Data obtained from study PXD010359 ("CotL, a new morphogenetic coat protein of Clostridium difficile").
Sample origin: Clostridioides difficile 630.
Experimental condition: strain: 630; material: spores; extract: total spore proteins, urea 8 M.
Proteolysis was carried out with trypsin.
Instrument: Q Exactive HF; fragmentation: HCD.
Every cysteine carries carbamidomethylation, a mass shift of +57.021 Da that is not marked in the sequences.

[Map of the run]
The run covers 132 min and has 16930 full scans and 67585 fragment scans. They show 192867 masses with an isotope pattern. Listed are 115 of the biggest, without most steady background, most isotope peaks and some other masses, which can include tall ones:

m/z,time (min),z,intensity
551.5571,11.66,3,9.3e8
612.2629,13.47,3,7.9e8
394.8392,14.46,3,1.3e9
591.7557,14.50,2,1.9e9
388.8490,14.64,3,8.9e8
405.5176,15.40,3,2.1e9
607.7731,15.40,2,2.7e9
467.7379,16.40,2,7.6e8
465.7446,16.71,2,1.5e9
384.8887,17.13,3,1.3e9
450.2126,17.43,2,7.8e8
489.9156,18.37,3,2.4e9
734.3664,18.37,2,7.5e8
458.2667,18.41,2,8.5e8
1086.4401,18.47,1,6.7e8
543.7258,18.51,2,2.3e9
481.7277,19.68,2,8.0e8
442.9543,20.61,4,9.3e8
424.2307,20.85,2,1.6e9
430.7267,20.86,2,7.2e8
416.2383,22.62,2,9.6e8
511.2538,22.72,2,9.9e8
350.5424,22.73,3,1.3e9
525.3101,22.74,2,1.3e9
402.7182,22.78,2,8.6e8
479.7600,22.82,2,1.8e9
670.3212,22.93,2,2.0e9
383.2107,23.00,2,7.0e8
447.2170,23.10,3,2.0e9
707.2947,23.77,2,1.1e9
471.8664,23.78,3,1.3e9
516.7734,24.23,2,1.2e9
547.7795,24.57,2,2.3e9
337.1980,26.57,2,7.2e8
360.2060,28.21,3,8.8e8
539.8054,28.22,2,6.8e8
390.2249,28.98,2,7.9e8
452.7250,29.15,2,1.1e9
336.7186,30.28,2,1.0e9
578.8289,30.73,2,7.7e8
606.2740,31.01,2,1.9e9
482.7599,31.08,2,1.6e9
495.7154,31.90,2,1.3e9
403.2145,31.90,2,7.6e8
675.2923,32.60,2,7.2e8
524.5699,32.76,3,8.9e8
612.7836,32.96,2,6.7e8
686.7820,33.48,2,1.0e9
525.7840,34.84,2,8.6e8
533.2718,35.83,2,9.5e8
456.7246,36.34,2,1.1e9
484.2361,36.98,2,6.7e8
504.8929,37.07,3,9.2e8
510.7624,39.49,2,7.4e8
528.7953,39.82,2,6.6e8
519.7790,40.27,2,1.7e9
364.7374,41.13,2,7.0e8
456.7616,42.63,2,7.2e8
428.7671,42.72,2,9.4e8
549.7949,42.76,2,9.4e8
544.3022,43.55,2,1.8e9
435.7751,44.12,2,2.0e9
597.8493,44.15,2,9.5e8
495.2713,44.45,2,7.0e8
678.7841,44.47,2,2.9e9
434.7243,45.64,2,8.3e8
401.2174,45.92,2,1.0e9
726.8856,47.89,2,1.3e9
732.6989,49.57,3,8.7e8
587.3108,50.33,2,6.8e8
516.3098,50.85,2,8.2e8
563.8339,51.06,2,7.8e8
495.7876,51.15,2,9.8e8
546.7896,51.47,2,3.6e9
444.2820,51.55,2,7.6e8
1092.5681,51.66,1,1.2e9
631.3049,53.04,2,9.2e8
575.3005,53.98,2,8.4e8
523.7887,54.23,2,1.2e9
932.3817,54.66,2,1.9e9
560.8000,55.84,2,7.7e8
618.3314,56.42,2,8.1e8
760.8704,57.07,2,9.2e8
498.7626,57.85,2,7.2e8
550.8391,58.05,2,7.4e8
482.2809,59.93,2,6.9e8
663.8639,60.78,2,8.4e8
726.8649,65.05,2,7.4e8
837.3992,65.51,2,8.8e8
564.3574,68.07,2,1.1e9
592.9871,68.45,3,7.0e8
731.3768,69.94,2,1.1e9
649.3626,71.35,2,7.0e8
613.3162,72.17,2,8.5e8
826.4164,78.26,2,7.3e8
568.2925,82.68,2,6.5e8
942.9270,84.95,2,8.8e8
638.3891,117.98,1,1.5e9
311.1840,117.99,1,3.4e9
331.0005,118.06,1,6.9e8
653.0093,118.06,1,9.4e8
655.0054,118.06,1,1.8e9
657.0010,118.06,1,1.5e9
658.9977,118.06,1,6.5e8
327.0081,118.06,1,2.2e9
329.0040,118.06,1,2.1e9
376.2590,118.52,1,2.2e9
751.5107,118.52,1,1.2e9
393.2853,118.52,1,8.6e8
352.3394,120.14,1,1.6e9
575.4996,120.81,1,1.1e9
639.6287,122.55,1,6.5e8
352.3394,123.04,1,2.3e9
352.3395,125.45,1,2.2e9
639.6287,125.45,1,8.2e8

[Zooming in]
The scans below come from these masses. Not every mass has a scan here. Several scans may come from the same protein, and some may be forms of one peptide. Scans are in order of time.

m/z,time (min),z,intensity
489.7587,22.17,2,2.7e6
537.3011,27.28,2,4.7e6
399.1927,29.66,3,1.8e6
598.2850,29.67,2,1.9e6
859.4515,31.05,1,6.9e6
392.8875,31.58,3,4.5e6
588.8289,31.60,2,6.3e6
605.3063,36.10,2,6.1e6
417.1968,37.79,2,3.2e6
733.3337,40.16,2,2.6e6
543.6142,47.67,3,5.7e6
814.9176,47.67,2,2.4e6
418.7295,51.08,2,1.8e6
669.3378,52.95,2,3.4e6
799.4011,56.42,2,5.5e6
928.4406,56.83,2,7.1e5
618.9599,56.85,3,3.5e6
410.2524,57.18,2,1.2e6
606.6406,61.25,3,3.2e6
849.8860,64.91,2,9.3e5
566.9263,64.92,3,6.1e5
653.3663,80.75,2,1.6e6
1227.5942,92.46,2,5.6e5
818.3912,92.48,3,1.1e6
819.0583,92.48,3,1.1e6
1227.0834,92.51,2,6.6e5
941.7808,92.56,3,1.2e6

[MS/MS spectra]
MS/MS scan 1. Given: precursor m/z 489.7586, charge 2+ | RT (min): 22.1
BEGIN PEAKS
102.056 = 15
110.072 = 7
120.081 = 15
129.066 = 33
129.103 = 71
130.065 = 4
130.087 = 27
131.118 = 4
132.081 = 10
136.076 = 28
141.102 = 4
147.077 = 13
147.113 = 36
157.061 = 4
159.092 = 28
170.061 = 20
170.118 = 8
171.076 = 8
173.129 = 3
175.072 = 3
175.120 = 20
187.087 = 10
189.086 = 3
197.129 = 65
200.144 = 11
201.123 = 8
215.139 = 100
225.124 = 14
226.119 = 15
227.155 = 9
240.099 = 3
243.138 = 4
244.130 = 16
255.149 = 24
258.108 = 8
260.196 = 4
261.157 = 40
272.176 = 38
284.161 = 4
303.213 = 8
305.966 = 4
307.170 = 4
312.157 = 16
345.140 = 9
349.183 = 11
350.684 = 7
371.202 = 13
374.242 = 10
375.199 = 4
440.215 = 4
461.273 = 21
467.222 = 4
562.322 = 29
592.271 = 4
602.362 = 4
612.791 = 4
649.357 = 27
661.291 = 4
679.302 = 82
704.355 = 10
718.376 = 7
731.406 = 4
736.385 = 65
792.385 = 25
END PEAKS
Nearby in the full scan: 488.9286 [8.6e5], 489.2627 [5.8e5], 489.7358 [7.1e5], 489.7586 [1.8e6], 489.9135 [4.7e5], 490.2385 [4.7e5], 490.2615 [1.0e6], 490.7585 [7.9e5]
Proposed sequence: EISSTSLNK, probability 99%
Ion assignments: 102.056 = a1+, 129.103 = y1-H2O+, 130.087 = y1-NH3+, 147.113 = y1+, 215.139 = a2+, 225.124 = b2-H2O+, 243.138 = b2+, 244.130 = y2-NH3+, 261.157 = y2+, 312.157 = b3-H2O+, 374.242 = y3+, 461.273 = y4+, 562.322 = y5+, 649.357 = y6+, 718.376 = b7+, 736.385 = y7+
Looks chimeric with: WISNESSR [z=2] - 175.120 = y1+, 349.183 = y3+, 592.271 = y5+, 679.302 = y6+, 792.385 = y7+

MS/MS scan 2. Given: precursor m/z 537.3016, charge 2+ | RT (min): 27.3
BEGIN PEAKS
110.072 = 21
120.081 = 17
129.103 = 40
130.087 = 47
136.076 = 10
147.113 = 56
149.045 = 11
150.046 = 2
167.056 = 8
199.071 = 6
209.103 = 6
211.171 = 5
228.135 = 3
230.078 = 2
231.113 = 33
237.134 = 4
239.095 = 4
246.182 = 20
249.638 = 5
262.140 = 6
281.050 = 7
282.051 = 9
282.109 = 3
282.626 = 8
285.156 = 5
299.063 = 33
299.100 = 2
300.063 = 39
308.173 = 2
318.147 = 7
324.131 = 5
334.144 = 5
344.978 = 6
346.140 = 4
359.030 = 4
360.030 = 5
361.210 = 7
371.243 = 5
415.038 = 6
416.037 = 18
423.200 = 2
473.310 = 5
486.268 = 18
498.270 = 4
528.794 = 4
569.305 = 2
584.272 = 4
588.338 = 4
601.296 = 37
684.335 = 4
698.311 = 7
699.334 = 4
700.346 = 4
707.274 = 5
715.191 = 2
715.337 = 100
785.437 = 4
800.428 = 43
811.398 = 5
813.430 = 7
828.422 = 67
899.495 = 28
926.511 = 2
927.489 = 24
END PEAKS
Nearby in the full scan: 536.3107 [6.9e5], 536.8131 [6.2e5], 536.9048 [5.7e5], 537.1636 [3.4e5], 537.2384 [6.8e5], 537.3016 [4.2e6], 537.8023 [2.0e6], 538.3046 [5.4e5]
Proposed sequence: RTIDDNLVK, probability 99%
Ion assignments: 129.103 = y1-H2O+, 130.087 = y1-NH3+, 147.113 = y1+, 228.135 = int. NL, 230.078 = int. DN, 246.182 = y2+, 371.243 = b3+, 473.310 = y4+, 486.268 = b4+, 528.794 = precursor-NH3++, 584.272 = b5-NH3+, 588.338 = y5+, 601.296 = b5+, 698.311 = b6-NH3+, 715.337 = b6+, 800.428 = a7+, 811.398 = b7-NH3+, 828.422 = b7+, 899.495 = a8+, 927.489 = b8+

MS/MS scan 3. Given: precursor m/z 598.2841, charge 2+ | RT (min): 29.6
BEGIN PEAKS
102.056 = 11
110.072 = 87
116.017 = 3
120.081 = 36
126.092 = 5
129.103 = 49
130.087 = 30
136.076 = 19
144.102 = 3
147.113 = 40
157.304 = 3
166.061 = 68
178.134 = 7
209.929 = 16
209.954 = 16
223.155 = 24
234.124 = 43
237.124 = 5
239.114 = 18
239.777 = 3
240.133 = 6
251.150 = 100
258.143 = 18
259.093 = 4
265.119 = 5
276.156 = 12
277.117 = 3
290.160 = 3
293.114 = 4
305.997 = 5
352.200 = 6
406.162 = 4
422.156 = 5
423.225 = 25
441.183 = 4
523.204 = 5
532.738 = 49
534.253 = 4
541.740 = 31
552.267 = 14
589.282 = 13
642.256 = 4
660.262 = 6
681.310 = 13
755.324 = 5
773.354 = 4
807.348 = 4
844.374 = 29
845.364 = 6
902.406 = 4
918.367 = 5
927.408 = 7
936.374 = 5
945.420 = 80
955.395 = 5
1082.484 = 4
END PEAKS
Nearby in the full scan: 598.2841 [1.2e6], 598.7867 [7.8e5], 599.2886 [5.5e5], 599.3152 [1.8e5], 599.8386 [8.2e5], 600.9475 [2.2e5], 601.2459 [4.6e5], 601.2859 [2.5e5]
Proposed sequence: IHTYEEFEK, probability 99%
Ion assignments: 102.056 = imm E, 110.072 = imm H, 120.081 = imm F, 129.103 = y1-H2O+, 130.087 = y1-NH3+, 136.076 = imm Y, 147.113 = y1+, 223.155 = a2+, 237.124 = int. TY-CO, 239.114 = int. HT, 251.150 = b2+, 258.143 = y2-H2O+, 259.093 = int. EE, 265.119 = int. TY, 276.156 = y2+, 277.117 = int. EF, 293.114 = int. YE, 352.200 = b3+, 406.162 = int. EEF, 422.156 = int. YEE, 423.225 = y3+, 523.204 = int. TYEE, 532.738 = y8-H2O++, 534.253 = y4-H2O+, 541.740 = y8++, 552.267 = y4+, 589.282 = precursor-H2O++, 681.310 = y5+, 773.354 = b6+, 844.374 = y6+, 902.406 = b7-H2O+, 927.408 = y7-H2O+, 945.420 = y7+, 1082.484 = y8+

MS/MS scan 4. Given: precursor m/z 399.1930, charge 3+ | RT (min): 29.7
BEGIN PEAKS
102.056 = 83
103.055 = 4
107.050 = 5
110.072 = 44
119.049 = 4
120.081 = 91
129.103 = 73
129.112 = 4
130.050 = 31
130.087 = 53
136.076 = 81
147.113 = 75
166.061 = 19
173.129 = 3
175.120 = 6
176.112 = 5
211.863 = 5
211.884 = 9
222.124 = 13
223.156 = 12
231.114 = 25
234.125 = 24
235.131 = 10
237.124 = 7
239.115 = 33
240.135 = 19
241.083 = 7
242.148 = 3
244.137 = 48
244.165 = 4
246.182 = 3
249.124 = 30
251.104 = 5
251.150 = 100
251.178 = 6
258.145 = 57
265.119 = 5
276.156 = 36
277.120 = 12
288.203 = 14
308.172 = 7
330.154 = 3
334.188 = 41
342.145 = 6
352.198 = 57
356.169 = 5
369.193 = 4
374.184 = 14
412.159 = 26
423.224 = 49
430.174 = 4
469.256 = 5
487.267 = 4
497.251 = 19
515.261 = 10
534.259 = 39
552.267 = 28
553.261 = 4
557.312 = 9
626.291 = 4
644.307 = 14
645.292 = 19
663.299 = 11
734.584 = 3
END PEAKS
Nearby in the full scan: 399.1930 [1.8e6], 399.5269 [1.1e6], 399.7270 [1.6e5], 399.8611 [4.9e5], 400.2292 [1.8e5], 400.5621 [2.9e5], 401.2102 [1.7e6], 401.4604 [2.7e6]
The same neutral mass as scan 3, in a different charge state and at about the same time. Shared peaks include scan 3's b2+, b3+, y1+, y2+, y3+ and y4+.
Proposed sequence: IHTYEEFEK, probability 99%
Ion assignments: 102.056 = imm E, 110.072 = imm H, 120.081 = imm F, 129.103 = y1-H2O+, 130.087 = y1-NH3+, 136.076 = imm Y, 147.113 = y1+, 223.156 = a2+, 237.124 = int. TY-CO, 239.115 = int. HT, 249.124 = int. EF-CO, 251.150 = b2+, 258.145 = y2-H2O+, 265.119 = int. TY, 276.156 = y2+, 277.120 = int. EF, 334.188 = b3-H2O+, 352.198 = b3+, 423.224 = y3+, 487.267 = a4+, 497.251 = b4-H2O+, 515.261 = b4+, 534.259 = y4-H2O+, 552.267 = y4+, 626.291 = b5-H2O+, 644.307 = b5+, 663.299 = y5-H2O+

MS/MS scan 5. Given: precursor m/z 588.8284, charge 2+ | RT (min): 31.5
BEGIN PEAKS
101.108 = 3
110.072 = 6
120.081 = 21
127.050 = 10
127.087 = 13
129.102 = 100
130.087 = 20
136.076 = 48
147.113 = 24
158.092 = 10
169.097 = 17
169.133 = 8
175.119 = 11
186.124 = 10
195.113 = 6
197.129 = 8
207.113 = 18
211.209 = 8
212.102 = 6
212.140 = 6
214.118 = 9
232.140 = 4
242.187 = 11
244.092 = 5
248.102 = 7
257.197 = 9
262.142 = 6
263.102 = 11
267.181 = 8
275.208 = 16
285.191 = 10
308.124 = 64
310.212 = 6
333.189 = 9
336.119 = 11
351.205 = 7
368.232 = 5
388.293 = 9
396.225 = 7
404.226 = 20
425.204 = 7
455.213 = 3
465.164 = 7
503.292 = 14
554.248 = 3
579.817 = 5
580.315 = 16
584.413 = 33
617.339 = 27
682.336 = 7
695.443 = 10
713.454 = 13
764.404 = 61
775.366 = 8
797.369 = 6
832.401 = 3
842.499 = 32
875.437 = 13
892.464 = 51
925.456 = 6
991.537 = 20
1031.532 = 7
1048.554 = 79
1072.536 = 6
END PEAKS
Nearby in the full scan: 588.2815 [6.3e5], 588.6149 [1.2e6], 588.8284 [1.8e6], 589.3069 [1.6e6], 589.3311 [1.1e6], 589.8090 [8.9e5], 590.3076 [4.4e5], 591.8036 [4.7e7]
Proposed sequence: KGVQFNVATGR, probability 99%
Ion assignments: 101.108 = a1+, 120.081 = imm F, 158.092 = y1-NH3+, 169.097 = b2-NH3+, 175.119 = y1+, 186.124 = b2+, 214.118 = int. NV, 232.140 = y2+, 257.197 = a3+, 267.181 = b3-H2O+, 285.191 = b3+, 333.189 = y3+, 396.225 = b4-NH3+, 404.226 = y4+, 503.292 = y5+, 579.817 = precursor-H2O++, 580.315 = precursor-NH3++, 617.339 = y6+, 764.404 = y7+, 875.437 = y8-NH3+, 892.464 = y8+, 991.537 = y9+, 1031.532 = y10-NH3+, 1048.554 = y10+

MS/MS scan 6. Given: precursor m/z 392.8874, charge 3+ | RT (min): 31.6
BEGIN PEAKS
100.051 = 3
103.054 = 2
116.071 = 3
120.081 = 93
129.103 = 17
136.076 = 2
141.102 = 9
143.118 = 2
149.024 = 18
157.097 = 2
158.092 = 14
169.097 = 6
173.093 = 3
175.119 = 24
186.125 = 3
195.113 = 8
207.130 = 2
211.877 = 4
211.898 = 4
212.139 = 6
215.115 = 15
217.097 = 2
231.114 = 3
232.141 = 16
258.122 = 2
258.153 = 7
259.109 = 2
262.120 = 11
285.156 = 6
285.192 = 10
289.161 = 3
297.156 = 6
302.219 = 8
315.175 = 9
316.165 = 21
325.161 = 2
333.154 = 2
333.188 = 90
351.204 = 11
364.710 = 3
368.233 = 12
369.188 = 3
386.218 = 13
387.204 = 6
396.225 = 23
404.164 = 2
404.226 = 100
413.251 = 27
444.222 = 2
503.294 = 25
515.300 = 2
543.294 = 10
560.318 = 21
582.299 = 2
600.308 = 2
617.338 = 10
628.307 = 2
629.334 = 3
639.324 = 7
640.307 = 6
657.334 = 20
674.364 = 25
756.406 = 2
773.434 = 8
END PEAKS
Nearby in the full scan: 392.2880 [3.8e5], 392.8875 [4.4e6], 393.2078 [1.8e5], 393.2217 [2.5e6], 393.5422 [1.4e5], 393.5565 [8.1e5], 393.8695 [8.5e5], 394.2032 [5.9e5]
The same neutral mass as scan 5, in a different charge state and at about the same time. Recurring here: scan 5's b2+, b3+, y1+, y2+, y3+, y4+, y5+ and y6+.
Proposed sequence: KGVQFNVATGR, probability 99%
Ion assignments: 120.081 = imm F, 129.103 = int. GV-CO, 157.097 = int. GV, 158.092 = y1-NH3+, 169.097 = b2-NH3+, 173.093 = int. AT, 175.119 = y1+, 186.125 = b2+, 207.130 = b4++, 215.115 = y2-NH3+, 232.141 = y2+, 262.120 = int. FN, 285.156 = int. GVQ, 285.192 = b3+, 315.175 = y3-H2O+, 316.165 = y3-NH3+, 333.188 = y3+, 386.218 = y4-H2O+, 387.204 = y4-NH3+, 396.225 = b4-NH3+, 404.226 = y4+, 413.251 = b4+, 503.294 = y5+, 543.294 = b5-NH3+, 560.318 = b5+, 600.308 = y6-NH3+, 617.338 = y6+, 657.334 = b6-NH3+, 674.364 = b6+, 756.406 = b7-NH3+, 773.434 = b7+

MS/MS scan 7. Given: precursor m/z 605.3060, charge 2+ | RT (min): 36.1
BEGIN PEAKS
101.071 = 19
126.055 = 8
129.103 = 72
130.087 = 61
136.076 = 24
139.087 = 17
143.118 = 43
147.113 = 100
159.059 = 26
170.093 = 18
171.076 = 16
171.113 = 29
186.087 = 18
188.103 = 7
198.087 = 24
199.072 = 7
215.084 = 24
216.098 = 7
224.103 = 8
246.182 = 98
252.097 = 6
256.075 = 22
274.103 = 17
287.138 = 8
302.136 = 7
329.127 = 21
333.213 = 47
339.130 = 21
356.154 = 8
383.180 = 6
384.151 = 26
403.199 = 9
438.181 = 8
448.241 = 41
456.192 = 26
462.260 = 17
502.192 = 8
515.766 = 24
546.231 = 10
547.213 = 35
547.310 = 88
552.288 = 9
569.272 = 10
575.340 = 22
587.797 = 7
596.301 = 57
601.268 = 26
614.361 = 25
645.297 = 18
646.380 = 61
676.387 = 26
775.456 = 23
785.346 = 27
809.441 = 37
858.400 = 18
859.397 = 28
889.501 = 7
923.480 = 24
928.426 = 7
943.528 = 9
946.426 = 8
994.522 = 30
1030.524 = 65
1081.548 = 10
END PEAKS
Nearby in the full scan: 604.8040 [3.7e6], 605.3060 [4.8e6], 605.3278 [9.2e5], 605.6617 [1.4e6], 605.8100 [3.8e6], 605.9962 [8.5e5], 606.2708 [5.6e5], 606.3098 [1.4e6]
Proposed sequence: QSANYVVDSVK, probability 90%
Ion assignments: 101.071 = a1+, 129.103 = y1-H2O+, 130.087 = y1-NH3+, 136.076 = imm Y, 147.113 = y1+, 186.087 = int. AN, 188.103 = a2+, 198.087 = b2-H2O+, 199.072 = b2-NH3+, 216.098 = b2+, 246.182 = y2+, 287.138 = b3+, 302.136 = int. VDS, 333.213 = y3+, 384.151 = b4-NH3+, 448.241 = y4+, 546.231 = b5-H2O+, 547.213 = b5-NH3+, 547.310 = y5+, 596.301 = precursor-H2O++, 645.297 = b6-H2O+, 646.380 = y6+, 809.441 = y7+, 859.397 = b8-H2O+, 923.480 = y8+, 946.426 = b9-H2O+, 994.522 = y9+, 1081.548 = y10+

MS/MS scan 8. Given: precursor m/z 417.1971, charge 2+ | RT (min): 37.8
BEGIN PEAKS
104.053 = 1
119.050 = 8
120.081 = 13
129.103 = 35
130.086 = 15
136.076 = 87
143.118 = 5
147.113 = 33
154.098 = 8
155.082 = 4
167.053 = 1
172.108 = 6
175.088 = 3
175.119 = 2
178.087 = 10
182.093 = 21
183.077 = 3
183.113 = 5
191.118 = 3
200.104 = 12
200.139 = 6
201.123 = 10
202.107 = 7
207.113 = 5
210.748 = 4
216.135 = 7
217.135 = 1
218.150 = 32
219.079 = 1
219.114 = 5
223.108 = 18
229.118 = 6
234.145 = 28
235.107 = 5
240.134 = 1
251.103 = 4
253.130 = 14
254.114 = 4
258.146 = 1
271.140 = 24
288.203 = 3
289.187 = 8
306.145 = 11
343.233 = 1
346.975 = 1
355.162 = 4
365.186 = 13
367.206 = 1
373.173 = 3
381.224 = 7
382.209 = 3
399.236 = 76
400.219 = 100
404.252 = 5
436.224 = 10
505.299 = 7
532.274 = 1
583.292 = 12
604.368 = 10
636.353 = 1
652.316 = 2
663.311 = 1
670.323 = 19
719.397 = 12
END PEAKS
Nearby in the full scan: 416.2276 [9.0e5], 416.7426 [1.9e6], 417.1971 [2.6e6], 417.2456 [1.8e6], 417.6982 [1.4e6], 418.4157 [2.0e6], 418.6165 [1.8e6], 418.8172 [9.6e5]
Proposed sequence: YSFAMSK, probability 99%
Ion assignments: 104.053 = imm M, 120.081 = imm F, 129.103 = y1-H2O+, 130.086 = y1-NH3+, 136.076 = imm Y, 147.113 = y1+, 216.135 = y2-H2O+, 223.108 = a2+, 234.145 = y2+, 251.103 = b2+, 306.145 = int. SFA, 365.186 = y3+, 436.224 = y4+, 583.292 = y5+, 652.316 = y6-H2O+, 670.323 = y6+
Looks chimeric with: IDVTGISK [z=2] - 229.118 = b2+, 404.252 = y4+, 505.299 = y5+, 604.368 = y6+, 719.397 = y7+

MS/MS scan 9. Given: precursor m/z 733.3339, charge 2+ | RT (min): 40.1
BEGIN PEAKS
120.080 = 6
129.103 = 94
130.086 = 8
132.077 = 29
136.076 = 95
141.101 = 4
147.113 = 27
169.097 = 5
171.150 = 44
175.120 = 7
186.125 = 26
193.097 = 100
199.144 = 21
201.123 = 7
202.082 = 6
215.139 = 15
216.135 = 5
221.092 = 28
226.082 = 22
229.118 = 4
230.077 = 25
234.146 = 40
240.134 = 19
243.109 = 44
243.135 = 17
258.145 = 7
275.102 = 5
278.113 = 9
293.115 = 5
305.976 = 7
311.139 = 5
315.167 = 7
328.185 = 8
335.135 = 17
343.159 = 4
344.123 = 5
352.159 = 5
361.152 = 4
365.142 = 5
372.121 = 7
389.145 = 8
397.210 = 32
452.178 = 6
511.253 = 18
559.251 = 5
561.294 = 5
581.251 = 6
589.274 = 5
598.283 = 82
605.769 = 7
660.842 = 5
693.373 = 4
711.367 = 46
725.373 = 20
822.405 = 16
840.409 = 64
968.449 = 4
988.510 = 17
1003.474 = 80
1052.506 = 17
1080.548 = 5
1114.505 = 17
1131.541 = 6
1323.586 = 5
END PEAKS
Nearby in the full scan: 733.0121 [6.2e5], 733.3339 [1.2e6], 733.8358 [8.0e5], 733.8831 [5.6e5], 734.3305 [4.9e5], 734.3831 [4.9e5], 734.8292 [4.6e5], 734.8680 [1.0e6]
Proposed sequence: GYNQYEISNYSK, probability 99%
Ion assignments: 129.103 = y1-H2O+, 130.086 = y1-NH3+, 136.076 = imm Y, 147.113 = y1+, 193.097 = a2+, 201.123 = int. IS, 202.082 = int. SN, 215.139 = int. EI-CO, 216.135 = y2-H2O+, 221.092 = b2+, 234.146 = y2+, 243.109 = int. NQ, 243.135 = int. EI, 275.102 = int. YE-H2O, 278.113 = int. YN, 293.115 = int. YE, 315.167 = int. ISN, 335.135 = b3+, 397.210 = y3+, 452.178 = int. SNYS, 511.253 = y4+, 581.251 = y5-NH3+, 598.283 = y5+, 711.367 = y6+, 822.405 = y7-H2O+, 840.409 = y7+, 1003.474 = y8+, 1114.505 = y9-NH3+, 1131.541 = y9+

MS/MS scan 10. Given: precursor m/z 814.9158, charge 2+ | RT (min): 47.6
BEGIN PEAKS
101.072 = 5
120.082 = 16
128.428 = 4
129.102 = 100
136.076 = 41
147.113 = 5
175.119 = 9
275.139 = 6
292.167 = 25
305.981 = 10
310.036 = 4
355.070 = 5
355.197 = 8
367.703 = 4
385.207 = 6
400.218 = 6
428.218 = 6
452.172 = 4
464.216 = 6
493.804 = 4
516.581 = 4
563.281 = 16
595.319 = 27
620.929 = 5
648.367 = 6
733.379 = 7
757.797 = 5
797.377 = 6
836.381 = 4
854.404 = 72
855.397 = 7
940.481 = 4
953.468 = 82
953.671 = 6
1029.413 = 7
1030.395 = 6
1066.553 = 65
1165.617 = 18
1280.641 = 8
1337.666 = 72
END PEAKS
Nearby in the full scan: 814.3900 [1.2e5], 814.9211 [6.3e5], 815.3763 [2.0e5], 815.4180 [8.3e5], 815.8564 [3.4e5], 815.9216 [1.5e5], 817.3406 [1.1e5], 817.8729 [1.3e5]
Proposed sequence: YKGDVIVGSDTTAFR, probability 99%
Ion assignments: 120.082 = imm F, 136.076 = imm Y, 175.119 = y1+, 275.139 = b2-NH3+, 292.167 = b2+, 385.207 = int. GDVI, 400.218 = int. KGDV, 464.216 = b4+, 563.281 = b5+, 595.319 = y5+, 733.379 = y14++, 797.377 = y7+, 836.381 = y8-H2O+, 854.404 = y8+, 953.468 = y9+, 1066.553 = y10+, 1165.617 = y11+, 1280.641 = y12+, 1337.666 = y13+

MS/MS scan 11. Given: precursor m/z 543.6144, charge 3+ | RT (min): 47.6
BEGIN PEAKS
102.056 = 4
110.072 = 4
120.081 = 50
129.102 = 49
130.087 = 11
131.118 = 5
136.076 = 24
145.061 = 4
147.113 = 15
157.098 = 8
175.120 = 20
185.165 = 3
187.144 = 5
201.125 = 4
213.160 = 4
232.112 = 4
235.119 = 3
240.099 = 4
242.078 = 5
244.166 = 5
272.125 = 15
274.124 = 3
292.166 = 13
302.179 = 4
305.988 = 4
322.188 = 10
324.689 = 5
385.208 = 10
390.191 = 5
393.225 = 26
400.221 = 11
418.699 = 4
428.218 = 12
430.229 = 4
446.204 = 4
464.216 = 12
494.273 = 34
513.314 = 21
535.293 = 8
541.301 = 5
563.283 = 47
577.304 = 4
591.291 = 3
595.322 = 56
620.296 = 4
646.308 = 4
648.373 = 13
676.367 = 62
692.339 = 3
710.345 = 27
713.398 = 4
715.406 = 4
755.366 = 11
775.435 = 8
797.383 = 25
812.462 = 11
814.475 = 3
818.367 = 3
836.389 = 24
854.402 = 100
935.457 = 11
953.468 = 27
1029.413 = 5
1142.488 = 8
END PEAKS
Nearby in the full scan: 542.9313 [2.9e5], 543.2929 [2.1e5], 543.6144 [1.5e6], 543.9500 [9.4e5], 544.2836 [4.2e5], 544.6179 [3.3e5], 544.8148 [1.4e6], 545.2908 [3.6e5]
Same neutral mass as scan 10, at another charge and at about the same time. The peaks in common include scan 10's b2+, b4+, b5+, y1+, y5+, y7+, y8+ and y9+.
Proposed sequence: YKGDVIVGSDTTAFR, probability 99%
Ion assignments: 120.081 = imm F, 129.102 = int. VG-CO, 136.076 = imm Y, 145.061 = int. GS, 157.098 = int. VG, 175.120 = y1+, 185.165 = int. VI-CO, 213.160 = int. VI, 272.125 = int. GDV, 292.166 = b2+, 322.188 = y2+, 385.208 = int. GDVI, 390.191 = y7-H2O++, 393.225 = y3+, 400.221 = int. KGDV, 418.699 = y8-H2O++, 446.204 = b4-H2O+, 464.216 = b4+, 494.273 = y4+, 535.293 = a5+, 563.283 = b5+, 595.322 = y5+, 648.373 = a6+, 676.367 = b6+, 692.339 = y6-H2O+, 710.345 = y6+, 775.435 = b7+, 797.383 = y7+, 836.389 = y8-H2O+, 854.402 = y8+, 935.457 = y9-H2O+, 953.468 = y9+

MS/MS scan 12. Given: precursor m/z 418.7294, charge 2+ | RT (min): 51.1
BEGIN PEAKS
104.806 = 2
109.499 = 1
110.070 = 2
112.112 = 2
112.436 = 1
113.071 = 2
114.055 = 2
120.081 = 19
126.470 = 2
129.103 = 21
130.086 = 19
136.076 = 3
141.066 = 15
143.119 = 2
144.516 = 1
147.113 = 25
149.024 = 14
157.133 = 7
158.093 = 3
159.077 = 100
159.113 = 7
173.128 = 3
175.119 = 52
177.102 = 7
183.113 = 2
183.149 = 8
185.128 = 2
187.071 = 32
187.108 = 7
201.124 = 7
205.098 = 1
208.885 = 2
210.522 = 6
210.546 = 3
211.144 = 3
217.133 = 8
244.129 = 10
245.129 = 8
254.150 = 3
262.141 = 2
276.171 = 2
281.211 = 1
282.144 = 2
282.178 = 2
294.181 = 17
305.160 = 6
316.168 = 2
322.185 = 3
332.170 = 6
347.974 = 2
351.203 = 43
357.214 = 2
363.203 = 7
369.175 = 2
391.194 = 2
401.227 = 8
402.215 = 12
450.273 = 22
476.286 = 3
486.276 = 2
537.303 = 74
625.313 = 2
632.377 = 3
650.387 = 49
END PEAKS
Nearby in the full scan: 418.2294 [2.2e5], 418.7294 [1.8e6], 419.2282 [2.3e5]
Proposed sequence: DALSVGFK, probability 98%
Ion assignments: 120.081 = imm F, 129.103 = y1-H2O+, 130.086 = y1-NH3+, 147.113 = y1+, 157.133 = int. AL-CO, 159.077 = a2+, 159.113 = int. SV-CO, 173.128 = int. LS-CO, 177.102 = int. GF-CO, 183.113 = int. LS-H2O, 185.128 = int. AL, 187.071 = b2+, 187.108 = int. SV, 201.124 = int. LS, 205.098 = int. GF, 244.129 = int. SVG, 276.171 = y2-H2O+, 282.144 = b3-H2O+, 294.181 = y2+, 351.203 = y3+, 357.214 = int. LSVG, 369.175 = b4-H2O+, 450.273 = y4+, 537.303 = y5+, 632.377 = y6-H2O+, 650.387 = y6+

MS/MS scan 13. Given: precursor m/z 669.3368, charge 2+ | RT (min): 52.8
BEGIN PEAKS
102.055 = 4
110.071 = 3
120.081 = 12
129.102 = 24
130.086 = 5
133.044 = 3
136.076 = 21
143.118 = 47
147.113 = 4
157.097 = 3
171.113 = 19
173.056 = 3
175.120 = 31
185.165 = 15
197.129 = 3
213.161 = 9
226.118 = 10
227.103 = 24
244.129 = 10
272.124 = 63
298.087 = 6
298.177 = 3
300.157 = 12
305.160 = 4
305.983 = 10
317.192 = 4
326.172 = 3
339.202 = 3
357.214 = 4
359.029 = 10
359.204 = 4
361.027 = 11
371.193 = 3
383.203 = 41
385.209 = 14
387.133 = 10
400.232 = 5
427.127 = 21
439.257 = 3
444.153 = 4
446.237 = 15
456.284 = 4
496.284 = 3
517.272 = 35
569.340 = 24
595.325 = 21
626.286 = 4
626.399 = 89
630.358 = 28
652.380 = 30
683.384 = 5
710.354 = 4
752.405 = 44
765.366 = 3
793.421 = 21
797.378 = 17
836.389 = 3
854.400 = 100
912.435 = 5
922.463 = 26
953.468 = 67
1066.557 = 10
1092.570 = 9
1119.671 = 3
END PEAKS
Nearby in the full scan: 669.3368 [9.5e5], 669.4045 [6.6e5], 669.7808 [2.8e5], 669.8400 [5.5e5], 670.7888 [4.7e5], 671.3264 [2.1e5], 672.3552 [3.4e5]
Against scan 10, the neutral mass is about 291.16 Da lighter. The peaks in common include scan 10's y1+, y5+, y7+, y8+, y9+ and y10+. Moved by the same mass: scan 10's b4+ to 173.056 (b2+ here), b5+ to 272.124 (b3+ here).
Proposed sequence: GDVIVGSDTTAFR, probability 99%
Ion assignments: 120.081 = imm F, 173.056 = b2+, 175.120 = y1+, 244.129 = a3+, 272.124 = b3+, 305.160 = y2-NH3+, 357.214 = a4+, 385.209 = b4+, 595.325 = y5+, 710.354 = y6+, 797.378 = y7+, 836.389 = y8-H2O+, 854.400 = y8+, 953.468 = y9+, 1066.557 = y10+

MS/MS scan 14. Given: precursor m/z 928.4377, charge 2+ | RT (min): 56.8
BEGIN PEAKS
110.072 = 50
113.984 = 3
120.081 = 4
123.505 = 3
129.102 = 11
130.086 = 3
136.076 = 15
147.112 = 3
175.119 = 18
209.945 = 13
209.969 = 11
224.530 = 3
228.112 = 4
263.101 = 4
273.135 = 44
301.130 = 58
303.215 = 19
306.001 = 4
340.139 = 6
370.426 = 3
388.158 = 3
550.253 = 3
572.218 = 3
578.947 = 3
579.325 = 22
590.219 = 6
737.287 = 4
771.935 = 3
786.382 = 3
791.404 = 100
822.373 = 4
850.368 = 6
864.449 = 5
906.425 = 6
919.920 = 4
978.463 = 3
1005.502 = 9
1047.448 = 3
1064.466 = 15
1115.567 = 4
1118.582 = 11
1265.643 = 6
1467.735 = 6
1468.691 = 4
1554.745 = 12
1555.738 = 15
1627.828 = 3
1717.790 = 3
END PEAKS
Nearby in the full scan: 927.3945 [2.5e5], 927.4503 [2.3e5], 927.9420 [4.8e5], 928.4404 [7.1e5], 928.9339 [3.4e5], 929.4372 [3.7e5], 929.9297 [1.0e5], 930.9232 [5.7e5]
Proposed sequence: HYSSDFIVDPDFEKR selected as M+1, probability 99%
Ion assignments: 110.072 = imm H, 120.081 = imm F, 136.076 = imm Y, 175.119 = y1+, 263.101 = int. DF, 273.135 = a2+, 301.130 = b2+, 303.215 = y2+, 388.158 = b3+, 572.218 = b5-H2O+, 579.325 = y4+, 590.219 = b5+, 737.287 = b6+, 791.404 = y6+, 822.373 = a7+, 850.368 = b7+, 906.425 = y7+, 1005.502 = y8+, 1064.466 = b9+, 1118.582 = y9+, 1265.643 = y10+, 1467.735 = y12+, 1554.745 = y13+, 1555.738 = y13+ isotope, 1717.790 = y14+

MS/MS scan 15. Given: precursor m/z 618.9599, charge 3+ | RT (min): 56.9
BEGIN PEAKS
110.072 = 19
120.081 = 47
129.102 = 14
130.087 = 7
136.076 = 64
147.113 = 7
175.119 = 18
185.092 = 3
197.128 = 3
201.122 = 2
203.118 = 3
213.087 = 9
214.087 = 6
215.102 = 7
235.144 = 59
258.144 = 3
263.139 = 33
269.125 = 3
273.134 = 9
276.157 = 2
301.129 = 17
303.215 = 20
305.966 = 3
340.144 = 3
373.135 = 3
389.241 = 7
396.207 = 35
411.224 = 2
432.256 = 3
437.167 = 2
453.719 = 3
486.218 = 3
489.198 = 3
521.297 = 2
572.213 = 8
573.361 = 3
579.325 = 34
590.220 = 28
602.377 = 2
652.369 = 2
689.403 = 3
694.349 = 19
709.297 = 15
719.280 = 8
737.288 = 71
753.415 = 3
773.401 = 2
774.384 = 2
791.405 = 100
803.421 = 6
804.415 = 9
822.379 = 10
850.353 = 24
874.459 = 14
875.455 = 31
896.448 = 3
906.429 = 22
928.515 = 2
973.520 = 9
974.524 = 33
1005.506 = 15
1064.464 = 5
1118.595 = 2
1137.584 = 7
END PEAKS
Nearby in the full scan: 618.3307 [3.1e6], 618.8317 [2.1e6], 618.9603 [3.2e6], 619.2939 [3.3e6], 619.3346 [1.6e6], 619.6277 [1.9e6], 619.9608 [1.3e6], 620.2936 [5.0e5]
Proposed sequence: HYSSDFIVDPDFEKR, probability 99%
Ion assignments: 110.072 = imm H, 120.081 = imm F, 136.076 = imm Y, 175.119 = y1+, 185.092 = int. DP-CO, 213.087 = int. DP, 215.102 = int. VD, 258.144 = int. EK, 273.134 = a2+, 301.129 = b2+, 303.215 = y2+, 396.207 = y6++, 432.256 = y3+, 437.167 = int. SSDF, 453.719 = y7++, 489.198 = int. PDFE, 572.213 = b5-H2O+, 579.325 = y4+, 590.220 = b5+, 694.349 = y5+, 709.297 = a6+, 719.280 = b6-H2O+, 737.288 = b6+, 773.401 = y6-H2O+, 774.384 = y6-NH3+, 791.405 = y6+, 906.429 = y7+, 1005.506 = y8+, 1064.464 = b9+, 1118.595 = y9+

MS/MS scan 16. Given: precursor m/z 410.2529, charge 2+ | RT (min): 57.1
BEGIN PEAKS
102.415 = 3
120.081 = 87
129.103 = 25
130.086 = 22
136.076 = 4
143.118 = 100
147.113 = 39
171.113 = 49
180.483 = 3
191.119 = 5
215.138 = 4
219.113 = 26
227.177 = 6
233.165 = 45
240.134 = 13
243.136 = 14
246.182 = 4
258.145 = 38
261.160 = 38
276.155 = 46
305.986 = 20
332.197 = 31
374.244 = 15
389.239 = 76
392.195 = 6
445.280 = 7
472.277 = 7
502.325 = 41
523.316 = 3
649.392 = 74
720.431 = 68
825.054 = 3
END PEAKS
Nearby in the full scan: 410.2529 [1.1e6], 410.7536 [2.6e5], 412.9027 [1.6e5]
Proposed sequence: VAFILEK, probability 99%
Ion assignments: 120.081 = imm F, 129.103 = y1-H2O+, 130.086 = y1-NH3+, 143.118 = a2+, 147.113 = y1+, 171.113 = b2+, 191.119 = int. AF-CO, 215.138 = int. LE-CO, 219.113 = int. AF, 227.177 = int. IL, 233.165 = int. FI-CO, 243.136 = int. LE, 258.145 = y2-H2O+, 261.160 = int. FI, 276.155 = y2+, 332.197 = int. AFI, 374.244 = int. FIL, 389.239 = y3+, 445.280 = int. AFIL, 502.325 = y4+, 649.392 = y5+, 720.431 = y6+

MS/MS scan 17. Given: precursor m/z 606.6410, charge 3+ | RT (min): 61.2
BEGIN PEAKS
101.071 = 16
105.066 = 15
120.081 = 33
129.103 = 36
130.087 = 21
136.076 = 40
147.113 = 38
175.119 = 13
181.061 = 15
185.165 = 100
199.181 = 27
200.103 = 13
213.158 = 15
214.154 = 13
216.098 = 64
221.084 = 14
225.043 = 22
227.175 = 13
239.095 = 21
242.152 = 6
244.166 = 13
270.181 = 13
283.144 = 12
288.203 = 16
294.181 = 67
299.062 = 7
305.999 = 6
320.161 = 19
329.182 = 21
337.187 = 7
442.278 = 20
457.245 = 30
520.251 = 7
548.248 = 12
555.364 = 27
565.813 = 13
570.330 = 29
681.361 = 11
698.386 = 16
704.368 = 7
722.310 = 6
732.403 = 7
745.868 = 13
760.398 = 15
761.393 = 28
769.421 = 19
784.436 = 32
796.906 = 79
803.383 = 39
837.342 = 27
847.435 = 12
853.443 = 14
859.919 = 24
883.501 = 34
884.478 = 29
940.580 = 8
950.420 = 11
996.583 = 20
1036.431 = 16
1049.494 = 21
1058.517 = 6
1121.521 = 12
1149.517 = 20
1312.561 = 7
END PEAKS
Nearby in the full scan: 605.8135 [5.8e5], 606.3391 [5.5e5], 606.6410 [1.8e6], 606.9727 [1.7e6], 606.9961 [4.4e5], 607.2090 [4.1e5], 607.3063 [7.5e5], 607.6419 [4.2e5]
Proposed sequence: VIDRFESSDAQLYFK, probability 99%
Ion assignments: 101.071 = imm Q, 120.081 = imm F, 129.103 = y1-H2O+, 130.087 = y1-NH3+, 136.076 = imm Y, 147.113 = y1+, 185.165 = a2+, 213.158 = b2+, 294.181 = y2+, 457.245 = y3+, 520.251 = int. RFES, 548.248 = int. DRFE, 570.330 = y4+, 681.361 = y5-NH3+, 698.386 = y5+, 732.403 = a6+, 745.868 = y12++, 760.398 = b6+, 769.421 = y6+, 803.383 = y13++, 847.435 = b7+, 859.919 = y14++, 1049.494 = b9+, 1058.517 = y9+

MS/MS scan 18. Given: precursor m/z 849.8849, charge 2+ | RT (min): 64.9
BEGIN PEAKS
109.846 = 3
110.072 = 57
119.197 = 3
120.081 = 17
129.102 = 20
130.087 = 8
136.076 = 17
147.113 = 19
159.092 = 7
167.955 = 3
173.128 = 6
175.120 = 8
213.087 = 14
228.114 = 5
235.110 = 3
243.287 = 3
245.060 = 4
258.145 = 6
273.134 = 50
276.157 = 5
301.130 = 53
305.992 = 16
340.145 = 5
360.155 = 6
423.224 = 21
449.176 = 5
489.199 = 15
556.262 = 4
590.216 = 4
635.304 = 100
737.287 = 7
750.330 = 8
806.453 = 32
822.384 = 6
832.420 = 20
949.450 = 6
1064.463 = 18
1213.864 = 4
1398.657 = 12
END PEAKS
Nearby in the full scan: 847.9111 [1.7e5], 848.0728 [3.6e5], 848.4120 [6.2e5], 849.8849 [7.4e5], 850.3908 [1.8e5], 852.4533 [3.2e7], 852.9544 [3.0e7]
Compared with scan 15, the neutral mass is about 156.10 Da lighter. The peaks in common include that scan's b2+, b5+, b6+ and b9+. Moved by the same mass: scan 15's y2+ to 147.113 (y1+ here), y3+ to 276.157 (y2+ here), y4+ to 423.224 (y3+ here), y6+ to 635.304 (y5+ here), y7+ to 750.330 (y6+ here).
Proposed sequence: HYSSDFIVDPDFEK, probability 99%
Ion assignments: 110.072 = imm H, 120.081 = imm F, 129.102 = y1-H2O+, 130.087 = y1-NH3+, 136.076 = imm Y, 147.113 = y1+, 213.087 = int. DP, 258.145 = y2-H2O+, 273.134 = a2+, 276.157 = y2+, 301.130 = b2+, 360.155 = int. PDF, 423.224 = y3+, 489.199 = int. PDFE, 590.216 = b5+, 635.304 = y5+, 737.287 = b6+, 750.330 = y6+, 949.450 = b8+, 1064.463 = b9+, 1398.657 = y12+

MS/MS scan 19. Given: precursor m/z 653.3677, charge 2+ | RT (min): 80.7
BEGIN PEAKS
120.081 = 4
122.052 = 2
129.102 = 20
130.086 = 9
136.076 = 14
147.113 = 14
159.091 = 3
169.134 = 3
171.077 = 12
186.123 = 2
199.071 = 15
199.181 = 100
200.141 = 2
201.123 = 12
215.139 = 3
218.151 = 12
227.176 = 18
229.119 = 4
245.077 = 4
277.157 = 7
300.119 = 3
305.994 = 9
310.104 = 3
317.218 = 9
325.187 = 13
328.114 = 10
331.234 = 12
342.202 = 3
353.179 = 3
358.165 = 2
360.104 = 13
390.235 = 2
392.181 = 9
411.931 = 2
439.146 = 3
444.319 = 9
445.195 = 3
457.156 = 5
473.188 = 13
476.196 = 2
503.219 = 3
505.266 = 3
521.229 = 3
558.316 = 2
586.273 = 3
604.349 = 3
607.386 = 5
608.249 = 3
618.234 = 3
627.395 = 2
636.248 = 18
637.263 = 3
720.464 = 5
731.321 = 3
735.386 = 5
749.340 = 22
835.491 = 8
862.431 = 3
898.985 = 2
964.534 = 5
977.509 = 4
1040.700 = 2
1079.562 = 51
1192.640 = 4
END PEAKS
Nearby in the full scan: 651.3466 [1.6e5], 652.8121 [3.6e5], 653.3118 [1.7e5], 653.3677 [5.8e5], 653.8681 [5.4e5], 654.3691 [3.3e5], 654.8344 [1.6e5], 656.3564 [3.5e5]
Proposed sequence: LIDEDLYLIAK, probability 99%
Ion assignments: 129.102 = y1-H2O+, 130.086 = y1-NH3+, 136.076 = imm Y, 147.113 = y1+, 199.181 = a2+, 200.141 = y2-H2O+, 201.123 = y2-NH3+, 218.151 = y2+, 227.176 = b2+, 229.119 = int. ID, 245.077 = int. DE, 277.157 = int. LY, 331.234 = y3+, 342.202 = b3+, 360.104 = int. DED, 392.181 = int. DLY, 444.319 = y4+, 473.188 = int. IDED, 505.266 = int. DLYL, 586.273 = b5+, 607.386 = y5+, 720.464 = y6+, 835.491 = y7+, 862.431 = b7+, 964.534 = y8+, 1079.562 = y9+, 1192.640 = y10+

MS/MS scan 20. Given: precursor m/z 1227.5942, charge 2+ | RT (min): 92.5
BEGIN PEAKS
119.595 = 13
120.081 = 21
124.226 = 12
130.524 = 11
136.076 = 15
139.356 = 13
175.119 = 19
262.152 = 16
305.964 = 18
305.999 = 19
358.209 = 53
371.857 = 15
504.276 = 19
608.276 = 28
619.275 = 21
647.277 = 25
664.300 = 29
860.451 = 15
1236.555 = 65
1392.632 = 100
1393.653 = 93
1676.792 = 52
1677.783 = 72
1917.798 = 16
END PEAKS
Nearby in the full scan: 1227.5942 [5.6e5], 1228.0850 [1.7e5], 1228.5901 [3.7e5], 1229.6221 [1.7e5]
Proposed sequence: SSFDNLIGNIGVCSENLEELSR selected as M+1, probability 90%
Ion assignments: 120.081 = imm F, 175.119 = y1+, 262.152 = y2+, 358.209 = y3-NH3+, 504.276 = y4+, 647.277 = b6-NH3+, 664.300 = b6+, 860.451 = y7+, 1236.555 = y10+, 1392.632 = y12+, 1676.792 = y15+, 1677.783 = y15+ isotope

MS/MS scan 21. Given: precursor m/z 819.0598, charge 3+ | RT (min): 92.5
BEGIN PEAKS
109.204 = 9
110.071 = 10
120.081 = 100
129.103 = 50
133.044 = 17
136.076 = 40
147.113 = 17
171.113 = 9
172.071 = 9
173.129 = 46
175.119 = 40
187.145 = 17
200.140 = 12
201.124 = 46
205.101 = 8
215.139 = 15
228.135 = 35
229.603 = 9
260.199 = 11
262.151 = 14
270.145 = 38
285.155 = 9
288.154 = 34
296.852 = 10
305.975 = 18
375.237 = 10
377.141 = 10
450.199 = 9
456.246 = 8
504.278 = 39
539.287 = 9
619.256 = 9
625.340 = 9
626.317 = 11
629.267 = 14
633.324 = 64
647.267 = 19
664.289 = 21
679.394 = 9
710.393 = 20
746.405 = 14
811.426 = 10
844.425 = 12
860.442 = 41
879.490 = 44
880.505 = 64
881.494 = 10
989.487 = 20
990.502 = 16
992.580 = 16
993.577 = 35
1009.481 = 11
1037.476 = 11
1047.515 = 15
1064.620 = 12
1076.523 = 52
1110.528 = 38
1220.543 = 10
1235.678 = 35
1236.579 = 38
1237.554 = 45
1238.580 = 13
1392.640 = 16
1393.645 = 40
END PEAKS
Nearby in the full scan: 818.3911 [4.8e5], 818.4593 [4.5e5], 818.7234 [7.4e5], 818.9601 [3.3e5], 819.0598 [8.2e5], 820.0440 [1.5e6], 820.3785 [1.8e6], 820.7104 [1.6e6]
Proposed sequence: SSFDNLIGNIGVCSENLEELSR selected as M+2, probability 98%
Ion assignments: 120.081 = imm F, 133.044 = imm C(cam), 175.119 = y1+, 262.151 = y2+, 285.155 = int. IGN, 375.237 = y3+, 456.246 = int. DNLI, 504.278 = y4+, 633.324 = y5+, 647.267 = b6-NH3+, 664.289 = b6+, 746.405 = y6+, 860.442 = y7+, 989.487 = y8+, 1076.523 = y9+, 1392.640 = y12+, 1393.645 = y12+ isotope

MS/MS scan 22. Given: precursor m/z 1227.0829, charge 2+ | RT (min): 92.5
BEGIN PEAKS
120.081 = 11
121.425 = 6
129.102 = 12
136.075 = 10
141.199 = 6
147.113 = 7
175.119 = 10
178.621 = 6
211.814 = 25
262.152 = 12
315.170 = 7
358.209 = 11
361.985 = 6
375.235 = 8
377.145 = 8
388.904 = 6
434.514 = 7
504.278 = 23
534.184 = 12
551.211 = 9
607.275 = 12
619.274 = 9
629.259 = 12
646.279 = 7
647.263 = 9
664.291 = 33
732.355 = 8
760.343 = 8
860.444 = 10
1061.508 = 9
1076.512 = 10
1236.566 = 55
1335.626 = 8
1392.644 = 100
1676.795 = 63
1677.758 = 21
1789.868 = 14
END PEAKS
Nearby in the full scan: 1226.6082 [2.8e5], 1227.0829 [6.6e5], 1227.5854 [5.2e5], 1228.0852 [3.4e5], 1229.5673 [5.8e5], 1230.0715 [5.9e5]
Proposed sequence: SSFDNLIGNIGVCSENLEELSR, probability 99%
Ion assignments: 120.081 = imm F, 175.119 = y1+, 262.152 = y2+, 358.209 = y3-NH3+, 375.235 = y3+, 377.145 = int. FDN, 504.278 = y4+, 534.184 = b5-NH3+, 551.211 = b5+, 646.279 = b6-H2O+, 647.263 = b6-NH3+, 664.291 = b6+, 760.343 = b7-NH3+, 860.444 = y7+, 1061.508 = b10+, 1076.512 = y9+, 1236.566 = y10+, 1335.626 = y11+, 1392.644 = y12+, 1676.795 = y15+, 1789.868 = y16+

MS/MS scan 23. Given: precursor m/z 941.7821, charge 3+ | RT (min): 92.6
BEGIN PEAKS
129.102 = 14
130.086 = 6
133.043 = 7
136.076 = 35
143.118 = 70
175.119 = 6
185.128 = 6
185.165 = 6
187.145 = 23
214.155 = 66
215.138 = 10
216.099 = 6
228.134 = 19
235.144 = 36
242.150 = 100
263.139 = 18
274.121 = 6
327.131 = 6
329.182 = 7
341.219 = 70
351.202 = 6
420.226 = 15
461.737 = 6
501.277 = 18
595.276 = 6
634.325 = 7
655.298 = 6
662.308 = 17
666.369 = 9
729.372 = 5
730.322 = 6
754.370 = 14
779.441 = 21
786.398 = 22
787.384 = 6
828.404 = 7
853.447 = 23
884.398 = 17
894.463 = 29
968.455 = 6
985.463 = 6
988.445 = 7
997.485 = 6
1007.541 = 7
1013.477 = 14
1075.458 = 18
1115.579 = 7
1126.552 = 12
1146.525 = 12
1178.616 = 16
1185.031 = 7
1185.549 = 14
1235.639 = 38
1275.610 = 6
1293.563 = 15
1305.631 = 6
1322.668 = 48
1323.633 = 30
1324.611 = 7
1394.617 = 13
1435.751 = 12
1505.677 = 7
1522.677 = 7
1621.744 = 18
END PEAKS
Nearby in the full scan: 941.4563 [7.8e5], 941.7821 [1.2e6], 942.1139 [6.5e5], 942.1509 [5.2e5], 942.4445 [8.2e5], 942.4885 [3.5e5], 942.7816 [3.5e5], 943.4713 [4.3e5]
Proposed sequence: TLNVSPDEVATIGDSPNDICMLEGFK selected as M+1, probability 60%
Ion assignments: 129.102 = y1-H2O+, 130.086 = y1-NH3+, 133.043 = imm C(cam), 187.145 = a2+, 215.138 = b2+, 329.182 = b3+, 351.202 = y3+, 662.308 = y11++, 884.398 = y7+, 997.485 = y8+

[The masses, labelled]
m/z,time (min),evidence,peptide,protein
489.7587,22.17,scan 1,EISSTSLNK,Uncharacterized protein (Q187Z1)
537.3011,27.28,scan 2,RTIDDNLVK,"Hydrolase, HAD superfamily, subfamily IIB (Q18BS7)"
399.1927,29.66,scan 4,IHTYEEFEK,hemN
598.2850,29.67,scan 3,IHTYEEFEK,hemN
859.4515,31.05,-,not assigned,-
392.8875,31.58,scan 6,KGVQFNVATGR,"Hydrolase, HAD superfamily, subfamily IIB (Q18BS7)"
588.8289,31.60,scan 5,KGVQFNVATGR,"Hydrolase, HAD superfamily, subfamily IIB (Q18BS7)"
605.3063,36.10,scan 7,QSANYVVDSVK,"Hydrolase, HAD superfamily, subfamily IIB (Q18BS7)"
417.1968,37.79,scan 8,YSFAMSK,"Hydrolase, HAD superfamily, subfamily IIB (Q18BS7)"
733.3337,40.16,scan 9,GYNQYEISNYSK,hemN
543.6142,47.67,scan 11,YKGDVIVGSDTTAFR,"Hydrolase, HAD superfamily, subfamily IIB (Q18BS7)"
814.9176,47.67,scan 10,YKGDVIVGSDTTAFR,"Hydrolase, HAD superfamily, subfamily IIB (Q18BS7)"
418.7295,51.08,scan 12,DALSVGFK,hemN
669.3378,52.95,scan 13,GDVIVGSDTTAFR,"Hydrolase, HAD superfamily, subfamily IIB (Q18BS7)"
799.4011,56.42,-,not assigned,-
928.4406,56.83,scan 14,HYSSDFIVDPDFEKR selected as M+1,"Hydrolase, HAD superfamily, subfamily IIB (Q18BS7)"
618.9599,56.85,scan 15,HYSSDFIVDPDFEKR,"Hydrolase, HAD superfamily, subfamily IIB (Q18BS7)"
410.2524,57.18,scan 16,VAFILEK,Uncharacterized protein (Q187Z1)
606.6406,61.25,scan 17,VIDRFESSDAQLYFK,"Hydrolase, HAD superfamily, subfamily IIB (Q18BS7)"
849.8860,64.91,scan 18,HYSSDFIVDPDFEK,"Hydrolase, HAD superfamily, subfamily IIB (Q18BS7)"
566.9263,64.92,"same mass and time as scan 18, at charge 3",HYSSDFIVDPDFEK,"Hydrolase, HAD superfamily, subfamily IIB (Q18BS7)"
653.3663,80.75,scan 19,LIDEDLYLIAK,Uncharacterized protein (Q187Z1)
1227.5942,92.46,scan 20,SSFDNLIGNIGVCSENLEELSR selected as M+1,"Hydrolase, HAD superfamily, subfamily IIB (Q18BS7)"
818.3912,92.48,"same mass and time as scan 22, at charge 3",SSFDNLIGNIGVCSENLEELSR,"Hydrolase, HAD superfamily, subfamily IIB (Q18BS7)"
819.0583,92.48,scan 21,SSFDNLIGNIGVCSENLEELSR selected as M+2,"Hydrolase, HAD superfamily, subfamily IIB (Q18BS7)"
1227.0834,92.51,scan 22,SSFDNLIGNIGVCSENLEELSR,"Hydrolase, HAD superfamily, subfamily IIB (Q18BS7)"
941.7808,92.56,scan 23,TLNVSPDEVATIGDSPNDICMLEGFK selected as M+1 (uncertain),"Hydrolase, HAD superfamily, subfamily IIB (Q18BS7), if the peptide is right"

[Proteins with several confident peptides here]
- Scans 1, 16 and 19: 3 peptides of Uncharacterized protein (CD630_20210, Q187Z1). These scans cover residues 35-50 and 143-153 of its 198 residues.
- Scans 2, 5, 6, 7, 8, 10, 11, 13, 14, 15, 17, 18, 20, 21 and 22: 10 peptides of Hydrolase, HAD superfamily, subfamily IIB (CD630_14100, Q18BS7). These scans cover residues 33-43, 81-89, 91-157, 225-231 and 238-248 of its 259 residues. Scan 23 may belong here too.
- Scans 3, 4, 9 and 12: 3 peptides of Heme chaperone HemW (hemN, Q182E9). These scans cover residues 148-156, 160-167 and 245-256 of its 391 residues.